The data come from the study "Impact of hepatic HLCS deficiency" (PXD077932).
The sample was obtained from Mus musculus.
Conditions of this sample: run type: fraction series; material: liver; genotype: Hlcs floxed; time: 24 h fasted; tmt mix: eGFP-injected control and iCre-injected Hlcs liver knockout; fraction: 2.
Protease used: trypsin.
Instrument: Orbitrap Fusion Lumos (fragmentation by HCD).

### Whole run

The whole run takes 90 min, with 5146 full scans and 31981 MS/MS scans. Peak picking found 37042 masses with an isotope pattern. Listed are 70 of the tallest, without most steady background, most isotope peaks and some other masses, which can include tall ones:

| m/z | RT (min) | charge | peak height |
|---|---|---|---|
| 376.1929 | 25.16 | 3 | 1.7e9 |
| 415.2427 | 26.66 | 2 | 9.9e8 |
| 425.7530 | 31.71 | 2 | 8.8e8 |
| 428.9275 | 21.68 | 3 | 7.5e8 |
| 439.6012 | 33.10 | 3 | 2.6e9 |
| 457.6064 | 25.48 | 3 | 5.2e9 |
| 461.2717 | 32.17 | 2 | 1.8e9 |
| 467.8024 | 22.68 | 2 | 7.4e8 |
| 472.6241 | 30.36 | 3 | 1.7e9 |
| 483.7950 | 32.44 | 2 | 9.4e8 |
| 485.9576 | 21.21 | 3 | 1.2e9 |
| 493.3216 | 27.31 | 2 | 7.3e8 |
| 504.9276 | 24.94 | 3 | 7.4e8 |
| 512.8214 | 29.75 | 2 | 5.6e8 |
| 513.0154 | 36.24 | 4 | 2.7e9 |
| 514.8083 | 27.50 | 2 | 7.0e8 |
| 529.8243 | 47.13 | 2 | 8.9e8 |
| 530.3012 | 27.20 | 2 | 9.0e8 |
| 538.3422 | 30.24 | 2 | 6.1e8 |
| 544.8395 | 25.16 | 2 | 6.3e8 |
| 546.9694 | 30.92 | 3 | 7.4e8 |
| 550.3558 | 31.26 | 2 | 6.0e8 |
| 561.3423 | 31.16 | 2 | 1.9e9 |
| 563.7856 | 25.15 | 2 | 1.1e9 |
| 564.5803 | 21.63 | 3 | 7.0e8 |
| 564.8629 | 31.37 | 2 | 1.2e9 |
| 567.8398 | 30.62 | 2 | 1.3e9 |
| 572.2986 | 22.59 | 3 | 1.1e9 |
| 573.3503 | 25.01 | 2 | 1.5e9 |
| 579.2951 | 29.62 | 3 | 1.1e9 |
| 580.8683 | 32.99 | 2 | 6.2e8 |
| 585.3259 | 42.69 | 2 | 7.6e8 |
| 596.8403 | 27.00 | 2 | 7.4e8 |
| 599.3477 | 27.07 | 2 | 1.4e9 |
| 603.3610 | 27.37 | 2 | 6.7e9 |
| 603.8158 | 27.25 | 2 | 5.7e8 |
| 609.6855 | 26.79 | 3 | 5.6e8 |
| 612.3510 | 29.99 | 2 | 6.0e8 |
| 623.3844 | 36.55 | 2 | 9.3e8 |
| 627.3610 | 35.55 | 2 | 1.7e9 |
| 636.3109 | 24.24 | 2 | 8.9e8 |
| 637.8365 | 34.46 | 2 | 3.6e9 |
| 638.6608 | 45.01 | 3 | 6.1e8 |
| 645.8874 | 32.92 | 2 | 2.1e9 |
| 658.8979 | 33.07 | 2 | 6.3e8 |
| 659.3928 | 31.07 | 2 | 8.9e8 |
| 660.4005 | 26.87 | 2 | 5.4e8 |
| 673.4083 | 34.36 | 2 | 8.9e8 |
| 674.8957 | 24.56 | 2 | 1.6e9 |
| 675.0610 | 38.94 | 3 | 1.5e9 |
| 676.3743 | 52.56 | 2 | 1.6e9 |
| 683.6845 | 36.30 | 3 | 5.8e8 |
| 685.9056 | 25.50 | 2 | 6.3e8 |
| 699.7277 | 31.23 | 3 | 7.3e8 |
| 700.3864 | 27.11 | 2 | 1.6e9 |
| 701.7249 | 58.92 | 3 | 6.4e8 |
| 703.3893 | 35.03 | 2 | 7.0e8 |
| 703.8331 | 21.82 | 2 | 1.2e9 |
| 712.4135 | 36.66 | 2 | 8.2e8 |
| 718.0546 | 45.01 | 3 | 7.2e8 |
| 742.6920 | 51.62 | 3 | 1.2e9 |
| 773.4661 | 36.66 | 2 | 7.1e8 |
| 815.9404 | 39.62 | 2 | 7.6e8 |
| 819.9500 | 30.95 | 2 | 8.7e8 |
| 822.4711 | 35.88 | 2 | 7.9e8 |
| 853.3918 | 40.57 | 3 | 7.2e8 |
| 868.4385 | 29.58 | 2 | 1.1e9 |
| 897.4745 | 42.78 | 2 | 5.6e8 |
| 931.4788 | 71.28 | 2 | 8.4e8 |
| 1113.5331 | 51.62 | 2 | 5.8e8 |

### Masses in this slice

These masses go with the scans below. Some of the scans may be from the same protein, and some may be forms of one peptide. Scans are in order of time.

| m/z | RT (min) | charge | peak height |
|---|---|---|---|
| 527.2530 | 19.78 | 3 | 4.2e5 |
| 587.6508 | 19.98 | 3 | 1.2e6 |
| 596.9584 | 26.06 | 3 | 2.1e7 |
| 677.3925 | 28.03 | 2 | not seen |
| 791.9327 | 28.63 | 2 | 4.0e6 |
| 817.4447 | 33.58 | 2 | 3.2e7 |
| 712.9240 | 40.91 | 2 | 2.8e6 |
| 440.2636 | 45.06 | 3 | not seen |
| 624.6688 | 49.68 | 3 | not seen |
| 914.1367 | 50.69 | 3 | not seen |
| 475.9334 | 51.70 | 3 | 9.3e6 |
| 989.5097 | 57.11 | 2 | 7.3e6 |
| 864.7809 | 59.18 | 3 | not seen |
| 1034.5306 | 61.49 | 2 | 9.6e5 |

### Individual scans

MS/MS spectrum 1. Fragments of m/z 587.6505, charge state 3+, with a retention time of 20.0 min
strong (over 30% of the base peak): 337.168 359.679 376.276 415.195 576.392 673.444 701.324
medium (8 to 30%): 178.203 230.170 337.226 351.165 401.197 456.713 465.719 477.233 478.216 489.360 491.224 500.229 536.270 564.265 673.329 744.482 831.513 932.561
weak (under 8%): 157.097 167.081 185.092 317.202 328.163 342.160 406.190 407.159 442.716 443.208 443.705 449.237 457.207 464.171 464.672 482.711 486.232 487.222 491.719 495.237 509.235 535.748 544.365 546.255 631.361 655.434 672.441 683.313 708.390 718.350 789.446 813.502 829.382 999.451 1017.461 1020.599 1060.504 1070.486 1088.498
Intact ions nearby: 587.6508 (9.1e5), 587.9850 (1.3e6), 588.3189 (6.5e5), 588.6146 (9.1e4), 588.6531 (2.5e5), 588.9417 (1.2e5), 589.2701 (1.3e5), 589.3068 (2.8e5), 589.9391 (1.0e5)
Labelled peaks: int(PS-28) at 157.097, int(PS-18) at 167.081, int(PS) at 185.092, intact tag at 230.170, b1 at 317.202, y4^2 at 337.226, b4-18^2 at 342.160, b4^2 at 351.165, y1 at 376.276, b5-18^2 at 406.190, b5^2 at 415.195, a2 at 449.237, b6-18^2 at 456.713, b6-17^2 at 457.207, b6^2 at 465.719, b2 at 477.233, y2 at 489.360, b7-18^2 at 500.229, b7^2 at 509.235, b8-18^2 at 535.748, a3 at 536.270, b3-18 at 546.255, b3 at 564.265, y3 at 576.392, y4-18 at 655.434, a4 at 673.329, y4 at 673.444, b4-18 at 683.313, b4 at 701.324, y5 at 744.482, y6-18 at 813.502, b5 at 829.382, y6 at 831.513, y7 at 932.561, b7-18 at 999.451, b7 at 1017.461, a8 at 1060.504, b8-18 at 1070.486, b8 at 1088.498
ID: [TMT6plex]-SC[Carbamidomethyl]SHQTSAPSLK[TMT6plex]
How sure: very strong, 99%
Alternatives: -

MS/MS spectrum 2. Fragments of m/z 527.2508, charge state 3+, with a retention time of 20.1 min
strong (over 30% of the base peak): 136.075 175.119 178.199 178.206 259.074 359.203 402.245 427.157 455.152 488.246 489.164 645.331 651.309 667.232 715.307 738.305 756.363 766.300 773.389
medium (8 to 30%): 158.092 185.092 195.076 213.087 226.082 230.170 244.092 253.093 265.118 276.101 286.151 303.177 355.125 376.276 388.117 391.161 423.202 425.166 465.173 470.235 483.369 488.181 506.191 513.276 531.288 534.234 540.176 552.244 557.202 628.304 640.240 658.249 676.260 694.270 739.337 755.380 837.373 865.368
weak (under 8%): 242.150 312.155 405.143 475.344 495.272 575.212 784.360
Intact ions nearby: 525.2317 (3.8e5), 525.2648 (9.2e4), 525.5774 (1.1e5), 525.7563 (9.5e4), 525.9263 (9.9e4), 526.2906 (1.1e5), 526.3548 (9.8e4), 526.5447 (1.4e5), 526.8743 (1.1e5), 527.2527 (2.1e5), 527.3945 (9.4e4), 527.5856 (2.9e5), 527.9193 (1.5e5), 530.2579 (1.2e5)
Labelled peaks: y1-17 at 158.092, y1 at 175.119, b2-17 at 259.074, b2 at 276.101, y2-17 at 286.151, y2 at 303.177, b3-17 at 388.117, y3 at 402.245, b3 at 405.143, b4-18 at 488.181, b4-17 at 489.164, b4 at 506.191, y4-18 at 513.276, y4 at 531.288, b5-18 at 575.212, y5-17 at 628.304, y5 at 645.331, b6-18 at 676.260, b6 at 694.270, y6-18 at 755.380, y6-17 at 756.363, y6 at 773.389
ID: QM[Oxidation]ETSTLQNEVQR
How sure: very strong, 99%
Alternatives: -

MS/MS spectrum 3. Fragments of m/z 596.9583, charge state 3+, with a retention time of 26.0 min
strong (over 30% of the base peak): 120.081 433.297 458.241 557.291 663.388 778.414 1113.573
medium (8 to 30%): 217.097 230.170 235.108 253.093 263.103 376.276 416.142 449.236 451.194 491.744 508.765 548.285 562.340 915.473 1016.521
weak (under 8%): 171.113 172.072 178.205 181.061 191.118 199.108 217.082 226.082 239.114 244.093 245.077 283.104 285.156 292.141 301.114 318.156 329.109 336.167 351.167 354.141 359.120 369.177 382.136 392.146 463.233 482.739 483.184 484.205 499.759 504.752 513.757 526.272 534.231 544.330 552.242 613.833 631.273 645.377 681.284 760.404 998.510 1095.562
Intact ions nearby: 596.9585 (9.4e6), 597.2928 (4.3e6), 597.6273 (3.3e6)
Labelled peaks: immonium F at 120.081, int(GL) at 171.113, int(NG) at 172.072, int(PT) at 199.108, int(DT) at 217.082, int(EN-18) at 226.082, intact tag at 230.170, a2 at 235.108, int(TH) at 239.114, int(EN) at 244.093, int(DE) at 245.077, int(HD) at 253.093, b2 at 263.103, int(ENG-18) at 283.104, int(NGL) at 285.156, int(ENG) at 301.114, int(PTH-18) at 318.156, int(PTH) at 336.167, int(THD) at 354.141, int(DEN) at 359.120, y1 at 376.276, b3 at 392.146, int(DENG) at 416.142, y2 at 433.297, y6-18^2 at 449.236, int(PTHD) at 451.194, y6^2 at 458.241, int(HDTE) at 483.184, y7-18^2 at 499.759, y7^2 at 508.765, y3-18 at 544.330, y8-18^2 at 548.285, int(PTHDT) at 552.242, y8^2 at 557.291, y3 at 562.340, y9^2 at 613.833, y4-18 at 645.377, y4 at 663.388, int(PTHDTE) at 681.284, y5-18 at 760.404, y5 at 778.414, y6 at 915.473, y7-18 at 998.510, y7 at 1016.521, y8-18 at 1095.562, y8 at 1113.573
ID: FDENGLPTHDTEGK[TMT6plex]
How sure: very strong, 99%
Alternatives: -

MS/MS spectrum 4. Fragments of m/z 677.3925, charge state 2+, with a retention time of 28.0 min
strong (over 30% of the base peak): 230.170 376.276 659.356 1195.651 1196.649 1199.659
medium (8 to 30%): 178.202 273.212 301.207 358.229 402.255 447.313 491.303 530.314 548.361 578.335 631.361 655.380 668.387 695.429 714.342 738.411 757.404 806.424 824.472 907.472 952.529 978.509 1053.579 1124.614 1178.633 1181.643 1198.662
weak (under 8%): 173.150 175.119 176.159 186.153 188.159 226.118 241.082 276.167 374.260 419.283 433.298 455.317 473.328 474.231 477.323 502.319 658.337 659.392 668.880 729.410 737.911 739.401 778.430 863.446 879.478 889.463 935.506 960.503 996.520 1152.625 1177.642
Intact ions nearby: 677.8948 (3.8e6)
Labelled peaks: intact tag at 230.170, a1 at 273.212, b1 at 301.207, a2 at 374.260, y1 at 376.276, b2 at 402.255, y2 at 447.313, a3 at 502.319, b3 at 530.314, y3 at 548.361, a4 at 631.361, b4 at 659.356, precursor-18^2 at 668.387, precursor-17^2 at 668.880, y4 at 695.429, a5 at 778.430, b5 at 806.424, y5 at 824.472, a6 at 879.478, b6-18 at 889.463, b6 at 907.472, y6-17 at 935.506, y6 at 952.529, b7-18 at 960.503, b7 at 978.509, y7 at 1053.579
ID: [TMT6plex]-ATQEFTAK[TMT6plex]
How sure: very strong, 99%
Alternatives: -

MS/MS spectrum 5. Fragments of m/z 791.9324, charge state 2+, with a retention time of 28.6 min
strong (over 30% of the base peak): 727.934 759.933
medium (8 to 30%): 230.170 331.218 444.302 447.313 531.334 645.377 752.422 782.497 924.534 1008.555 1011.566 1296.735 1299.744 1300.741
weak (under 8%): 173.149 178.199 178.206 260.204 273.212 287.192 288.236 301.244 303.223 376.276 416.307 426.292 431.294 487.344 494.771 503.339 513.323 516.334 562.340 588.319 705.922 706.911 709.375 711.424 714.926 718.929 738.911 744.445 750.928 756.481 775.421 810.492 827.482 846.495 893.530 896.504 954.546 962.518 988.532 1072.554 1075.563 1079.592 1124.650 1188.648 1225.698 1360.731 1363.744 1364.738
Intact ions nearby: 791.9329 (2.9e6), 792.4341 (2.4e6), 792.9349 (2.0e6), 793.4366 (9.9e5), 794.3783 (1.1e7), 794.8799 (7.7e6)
Labelled peaks: intact tag at 230.170, a1 at 303.223, b1 at 331.218, y1 at 376.276, a2 at 416.307, b2-18 at 426.292, b2 at 444.302, y2 at 447.313, a3 at 503.339, b3-18 at 513.323, b3 at 531.334, y3 at 562.340, y4-64 at 645.377, y4 at 709.375, b5-64 at 711.424, y5-64 at 744.445, precursor-64^2 at 759.933, b5 at 775.421, b6-64 at 810.492, y7-64 at 988.532, b8-64 at 1072.554, y8-64 at 1075.563, y9-64 at 1188.648
ID: [TMT6plex]-TISPM[Oxidation]VM[Oxidation]DAK[TMT6plex]
How sure: very strong, 99%
Alternatives: -

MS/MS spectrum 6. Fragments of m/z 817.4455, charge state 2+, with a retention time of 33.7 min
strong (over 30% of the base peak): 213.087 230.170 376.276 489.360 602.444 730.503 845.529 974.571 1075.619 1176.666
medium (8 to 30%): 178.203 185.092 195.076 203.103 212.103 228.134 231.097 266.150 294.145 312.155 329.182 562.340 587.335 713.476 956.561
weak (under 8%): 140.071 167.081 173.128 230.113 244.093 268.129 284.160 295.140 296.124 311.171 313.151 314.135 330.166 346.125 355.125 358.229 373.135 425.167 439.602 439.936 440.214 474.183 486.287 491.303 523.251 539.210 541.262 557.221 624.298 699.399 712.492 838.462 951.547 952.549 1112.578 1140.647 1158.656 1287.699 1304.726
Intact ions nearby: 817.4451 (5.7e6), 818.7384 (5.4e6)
Labelled peaks: a2 at 203.103, int(QT-18) at 212.103, b2-18 at 213.087, int(VQ) at 228.134, int(QT) at 230.113, intact tag at 230.170, b2 at 231.097, int(DQ) at 244.093, int(TVQ-18) at 311.171, b3-18 at 312.155, int(TVQ) at 329.182, b3 at 330.166, int(TED) at 346.125, int(EDQ-18) at 355.125, int(EDQ) at 373.135, y1 at 376.276, b4-18 at 440.214, int(TEDQ) at 474.183, y2 at 489.360, b5-18 at 541.262, y3 at 602.444, y4-18 at 712.492, y4-17 at 713.476, y4 at 730.503, y5 at 845.529, y6-18 at 956.561, y6 at 974.571, y7 at 1075.619, y8-18 at 1158.656, y8 at 1176.666, y9-17 at 1287.699, y9 at 1304.726
ID: ETVQTTEDQILK[TMT6plex]
How sure: very strong, 99%
Alternatives: -

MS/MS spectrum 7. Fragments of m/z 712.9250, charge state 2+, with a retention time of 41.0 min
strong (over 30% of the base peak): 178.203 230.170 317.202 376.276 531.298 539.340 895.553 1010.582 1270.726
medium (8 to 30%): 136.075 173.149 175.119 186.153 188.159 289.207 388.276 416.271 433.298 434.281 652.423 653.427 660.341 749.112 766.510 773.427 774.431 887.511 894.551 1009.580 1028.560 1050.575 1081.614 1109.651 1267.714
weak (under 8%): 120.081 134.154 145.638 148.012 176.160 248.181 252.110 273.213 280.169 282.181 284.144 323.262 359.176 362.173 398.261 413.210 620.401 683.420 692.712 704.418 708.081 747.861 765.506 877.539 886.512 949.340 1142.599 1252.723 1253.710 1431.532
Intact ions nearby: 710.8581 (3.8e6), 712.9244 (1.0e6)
Labelled peaks: immonium Y at 136.075, intact tag at 230.170, a1 at 289.207, b1 at 317.202, y1 at 376.276, a2 at 388.276, b2-18 at 398.261, b2 at 416.271, b3 at 531.298, y2 at 539.340, y3 at 652.423, b4 at 660.341, precursor-17^2 at 704.418, y4 at 765.506, b5 at 773.427, b6 at 886.512, y5 at 894.551, y6 at 1009.580
ID: [TMT6plex]-SVN[Deamidated]ELIYK[TMT6plex]
How sure: very strong, 99%
Alternatives: -

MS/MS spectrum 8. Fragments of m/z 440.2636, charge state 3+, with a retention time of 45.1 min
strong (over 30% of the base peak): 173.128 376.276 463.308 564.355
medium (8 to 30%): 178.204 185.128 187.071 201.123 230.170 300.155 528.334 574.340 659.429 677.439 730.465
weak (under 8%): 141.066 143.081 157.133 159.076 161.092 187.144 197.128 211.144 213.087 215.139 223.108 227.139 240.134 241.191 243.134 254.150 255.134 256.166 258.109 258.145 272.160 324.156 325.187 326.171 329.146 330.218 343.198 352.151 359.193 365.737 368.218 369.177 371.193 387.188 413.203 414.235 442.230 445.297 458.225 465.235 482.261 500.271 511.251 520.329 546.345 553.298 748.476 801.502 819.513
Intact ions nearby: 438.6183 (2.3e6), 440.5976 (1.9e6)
Labelled peaks: int(AA) at 143.081, int(IA-28) at 157.133, int(GE-28) at 159.076, a2 at 173.128, int(IA) at 185.128, int(GE) at 187.071, int(LT-28) at 187.144, int(LT-18) at 197.128, b2 at 201.123, int(LT) at 215.139, intact tag at 230.170, b3-18 at 240.134, int(EI) at 243.134, int(IAA) at 256.166, b3 at 258.145, int(LGE) at 300.155, y4-18^2 at 330.218, a4 at 359.193, y5-18^2 at 365.737, b4-18 at 369.177, int(GEIA) at 371.193, y1 at 376.276, b4 at 387.188, y2-18 at 445.297, y2 at 463.308, b5-18 at 482.261, b5 at 500.271, y3-18 at 546.345, b6-18 at 553.298, y3 at 564.355, y4-18 at 659.429, y4 at 677.439, y5-18 at 730.465, y5 at 748.476, y6-18 at 801.502, y6 at 819.513
ID: SLGEIAALTSK[TMT6plex]
How sure: very strong, 99%
Alternatives: -

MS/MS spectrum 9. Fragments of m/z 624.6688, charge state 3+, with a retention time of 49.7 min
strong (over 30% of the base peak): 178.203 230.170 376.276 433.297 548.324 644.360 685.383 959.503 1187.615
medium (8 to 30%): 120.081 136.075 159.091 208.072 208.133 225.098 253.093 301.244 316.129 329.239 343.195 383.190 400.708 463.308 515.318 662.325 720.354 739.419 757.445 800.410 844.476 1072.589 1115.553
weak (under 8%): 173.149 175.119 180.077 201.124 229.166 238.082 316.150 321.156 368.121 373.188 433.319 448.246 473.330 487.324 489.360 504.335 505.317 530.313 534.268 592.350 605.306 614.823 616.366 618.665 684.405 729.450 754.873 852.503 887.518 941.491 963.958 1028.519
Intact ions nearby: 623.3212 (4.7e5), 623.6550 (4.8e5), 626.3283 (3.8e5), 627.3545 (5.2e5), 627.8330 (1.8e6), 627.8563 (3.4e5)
Labelled peaks: immonium W at 159.091, int(LS) at 201.124, int(DH-28) at 225.098, intact tag at 230.170, int(DH) at 253.093, a1 at 301.244, int(WE) at 316.129, int(LSD) at 316.150, b1 at 329.239, y4^2 at 343.195, int(DHD) at 368.121, y1 at 376.276, y5^2 at 400.708, y2 at 433.297, y6-18^2 at 448.246, a2 at 487.324, b2 at 515.318, y3-18 at 530.313, y3 at 548.324, y9^2 at 614.823, a3 at 616.366, precursor-18^3 at 618.665, b3 at 644.360, y4 at 685.383, b10^2 at 720.354, a4 at 729.450, b4 at 757.445, y5 at 800.410, b5 at 844.476, b6-18 at 941.491, b6 at 959.503, y7 at 1028.519, b7 at 1072.589, y8 at 1115.553, b8 at 1187.615
ID: [TMT6plex]-VWELSDIDHDGK[TMT6plex]
How sure: very strong, 99%
Alternatives: -

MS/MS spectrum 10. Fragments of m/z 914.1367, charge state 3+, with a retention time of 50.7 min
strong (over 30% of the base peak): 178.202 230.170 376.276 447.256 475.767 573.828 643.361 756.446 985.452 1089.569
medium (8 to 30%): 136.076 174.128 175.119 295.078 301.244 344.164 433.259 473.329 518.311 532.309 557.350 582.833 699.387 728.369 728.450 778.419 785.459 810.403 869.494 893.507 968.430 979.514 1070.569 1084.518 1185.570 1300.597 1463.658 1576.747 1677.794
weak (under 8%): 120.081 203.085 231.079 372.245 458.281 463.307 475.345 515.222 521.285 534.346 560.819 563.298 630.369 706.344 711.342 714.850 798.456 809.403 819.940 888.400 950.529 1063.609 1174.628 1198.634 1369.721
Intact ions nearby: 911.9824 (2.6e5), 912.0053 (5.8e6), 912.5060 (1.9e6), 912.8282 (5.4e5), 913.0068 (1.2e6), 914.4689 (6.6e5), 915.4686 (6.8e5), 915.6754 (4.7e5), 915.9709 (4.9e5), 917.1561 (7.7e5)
Labelled peaks: immonium Y at 136.076, y1 at 175.119, intact tag at 230.170, a1 at 301.244, b6^2 at 447.256, b2 at 458.281, b7^2 at 475.767, y4-17 at 515.222, b8^2 at 532.309, b9-18^2 at 573.828, b9^2 at 582.833, b10-18^2 at 630.369, b4 at 643.361, y6-17 at 711.342, y6 at 728.369, a5 at 728.450, b5 at 756.446, b12^2 at 778.419, b13-18^2 at 819.940, y7 at 888.400, b6 at 893.507, b7 at 950.529, y8-17 at 968.430, y8 at 985.452, b8 at 1063.609, y9 at 1084.518, y10 at 1185.570, y11 at 1300.597, y12 at 1463.658, y13 at 1576.747, y14 at 1677.794
ID: [TMT6plex]-VEANLHGLTLYDTVPC[Carbamidomethyl]PVNNER
How sure: very strong, 99%
Alternatives: -

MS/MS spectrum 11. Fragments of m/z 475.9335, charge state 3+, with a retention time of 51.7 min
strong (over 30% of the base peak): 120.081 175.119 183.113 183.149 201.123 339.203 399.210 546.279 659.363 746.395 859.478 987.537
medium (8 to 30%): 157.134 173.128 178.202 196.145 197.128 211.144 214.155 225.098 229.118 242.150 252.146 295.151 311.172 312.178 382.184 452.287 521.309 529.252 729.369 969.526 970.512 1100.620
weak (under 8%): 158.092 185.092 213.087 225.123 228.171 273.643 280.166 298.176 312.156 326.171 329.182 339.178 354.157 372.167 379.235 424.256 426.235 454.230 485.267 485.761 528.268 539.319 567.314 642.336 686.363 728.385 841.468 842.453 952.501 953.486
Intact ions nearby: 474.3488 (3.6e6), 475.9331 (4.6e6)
Labelled peaks: none
ID: no reliable match

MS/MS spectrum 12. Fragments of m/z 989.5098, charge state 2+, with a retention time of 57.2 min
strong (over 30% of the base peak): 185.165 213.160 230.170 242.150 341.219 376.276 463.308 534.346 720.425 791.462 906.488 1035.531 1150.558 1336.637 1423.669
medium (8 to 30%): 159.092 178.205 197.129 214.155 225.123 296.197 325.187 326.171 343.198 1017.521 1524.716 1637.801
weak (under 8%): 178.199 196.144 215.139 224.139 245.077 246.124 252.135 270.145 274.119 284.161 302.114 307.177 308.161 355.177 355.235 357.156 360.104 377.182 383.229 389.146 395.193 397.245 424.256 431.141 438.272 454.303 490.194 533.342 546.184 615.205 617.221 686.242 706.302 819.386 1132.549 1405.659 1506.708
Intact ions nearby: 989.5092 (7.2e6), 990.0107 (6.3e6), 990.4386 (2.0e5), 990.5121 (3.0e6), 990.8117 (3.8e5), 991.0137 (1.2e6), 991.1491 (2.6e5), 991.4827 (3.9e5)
Labelled peaks: immonium W at 159.092, a2 at 185.165, int(LT-18) at 197.129, b2 at 213.160, int(LQ-28) at 214.155, int(LT) at 215.139, intact tag at 230.170, int(LQ) at 242.150, int(DE) at 245.077, int(SW-28) at 246.124, int(SW) at 274.119, int(WD) at 302.114, int(QLT-18) at 325.187, b3 at 341.219, int(QLT) at 343.198, int(LQL) at 355.235, int(DED) at 360.104, y1 at 376.276, int(SWD) at 389.146, int(DEDA) at 431.141, b4 at 454.303, y2 at 463.308, int(TSWD) at 490.194, y3 at 534.346, int(WDED) at 546.184, y4 at 720.425, y5 at 791.462, y6 at 906.488, y7-18 at 1017.521, y7 at 1035.531, y8-18 at 1132.549, y8 at 1150.558, y9 at 1336.637, y10-18 at 1405.659, y10 at 1423.669, y11-18 at 1506.708, y11 at 1524.716, y12 at 1637.801
ID: VLQLTSWDEDAWASK[TMT6plex]
How sure: very strong, 99%
Alternatives: -

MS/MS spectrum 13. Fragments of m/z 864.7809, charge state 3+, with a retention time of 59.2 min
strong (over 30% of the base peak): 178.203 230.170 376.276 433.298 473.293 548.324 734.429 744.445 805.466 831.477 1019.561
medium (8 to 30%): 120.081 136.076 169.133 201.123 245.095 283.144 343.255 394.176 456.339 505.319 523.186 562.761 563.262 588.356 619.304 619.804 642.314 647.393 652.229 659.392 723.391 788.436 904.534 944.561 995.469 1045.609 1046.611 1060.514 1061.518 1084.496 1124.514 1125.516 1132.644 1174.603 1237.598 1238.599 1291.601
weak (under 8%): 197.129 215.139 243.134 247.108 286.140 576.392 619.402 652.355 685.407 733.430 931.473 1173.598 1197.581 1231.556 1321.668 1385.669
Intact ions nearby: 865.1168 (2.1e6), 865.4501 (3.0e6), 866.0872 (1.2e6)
Labelled peaks: immonium F at 120.081, immonium Y at 136.076, int(PV-28) at 169.133, int(PV) at 197.129, int(LS) at 201.123, int(TL) at 215.139, intact tag at 230.170, int(EI) at 243.134, int(PM[Oxidation]) at 245.095, y1 at 376.276, y2 at 433.298, b2 at 473.293, int(PM[Oxidation]YD) at 523.186, y3 at 548.324, b7^2 at 562.761, b8^2 at 619.304, y4 at 647.393, int(PM[Oxidation]YDE) at 652.229, y5 at 744.445, y6 at 831.477, b6-64 at 931.473, y7 at 944.561, b6 at 995.469, y8 at 1045.609, y8 isotope at 1046.611, b7-64 at 1060.514, b7 at 1124.514, b7 isotope at 1125.516, b8-64 at 1173.598, b8 at 1237.598
ID: DK[TMT6plex]PM[Oxidation]YDEIFYTLSPVDGK[TMT6plex]
How sure: strong, 95%
Alternatives: -

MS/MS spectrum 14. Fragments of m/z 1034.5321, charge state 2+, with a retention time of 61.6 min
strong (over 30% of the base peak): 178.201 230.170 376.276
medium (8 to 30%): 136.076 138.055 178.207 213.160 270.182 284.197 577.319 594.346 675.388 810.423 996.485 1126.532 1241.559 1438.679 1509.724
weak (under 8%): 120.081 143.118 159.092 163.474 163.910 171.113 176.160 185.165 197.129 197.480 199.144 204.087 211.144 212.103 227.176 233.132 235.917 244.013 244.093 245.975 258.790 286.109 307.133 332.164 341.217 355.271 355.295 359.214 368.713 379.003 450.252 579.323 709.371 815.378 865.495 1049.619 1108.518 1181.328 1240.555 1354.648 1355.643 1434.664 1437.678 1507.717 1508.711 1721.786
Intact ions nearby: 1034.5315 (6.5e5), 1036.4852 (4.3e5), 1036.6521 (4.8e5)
Labelled peaks: none
ID: no peptide assigned

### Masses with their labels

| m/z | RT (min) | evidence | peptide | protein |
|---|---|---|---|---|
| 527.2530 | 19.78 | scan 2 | QM[Oxidation]ETSTLQNEVQR | Trip11 |
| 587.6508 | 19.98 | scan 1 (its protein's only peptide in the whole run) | [TMT6plex]-SC[Carbamidomethyl]SHQTSAPSLK[TMT6plex] | Rragc (rests on one peptide) |
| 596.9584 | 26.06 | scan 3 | FDENGLPTHDTEGK[TMT6plex] | Cars1 |
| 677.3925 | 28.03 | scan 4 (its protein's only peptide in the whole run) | [TMT6plex]-ATQEFTAK[TMT6plex] | Npl (rests on one peptide) |
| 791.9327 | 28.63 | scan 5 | [TMT6plex]-TISPM[Oxidation]VM[Oxidation]DAK[TMT6plex] | Vcl |
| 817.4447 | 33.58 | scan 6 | ETVQTTEDQILK[TMT6plex] | Vcl |
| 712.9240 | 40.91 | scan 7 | [TMT6plex]-SVN[Deamidated]ELIYK[TMT6plex] | Rpl7 |
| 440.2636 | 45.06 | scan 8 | SLGEIAALTSK[TMT6plex] | Vcl |
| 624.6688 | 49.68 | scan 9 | [TMT6plex]-VWELSDIDHDGK[TMT6plex] | Eps15 |
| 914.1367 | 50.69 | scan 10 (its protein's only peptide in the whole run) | [TMT6plex]-VEANLHGLTLYDTVPC[Carbamidomethyl]PVNNER | Dram2 (rests on one peptide) |
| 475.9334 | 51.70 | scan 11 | unassigned | - |
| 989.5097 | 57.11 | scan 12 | VLQLTSWDEDAWASK[TMT6plex] | Vcl |
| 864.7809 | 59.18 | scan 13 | DK[TMT6plex]PM[Oxidation]YDEIFYTLSPVDGK[TMT6plex] | Ehd3 |
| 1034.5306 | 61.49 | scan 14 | unassigned | - |

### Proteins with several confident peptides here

- Scans 5, 6, 8 and 12: 4 peptides of Vinculin (Vcl, Q64727). These scans cover residues 60-71, 247-261, 434-444 and 793-802 of its 1066 residues.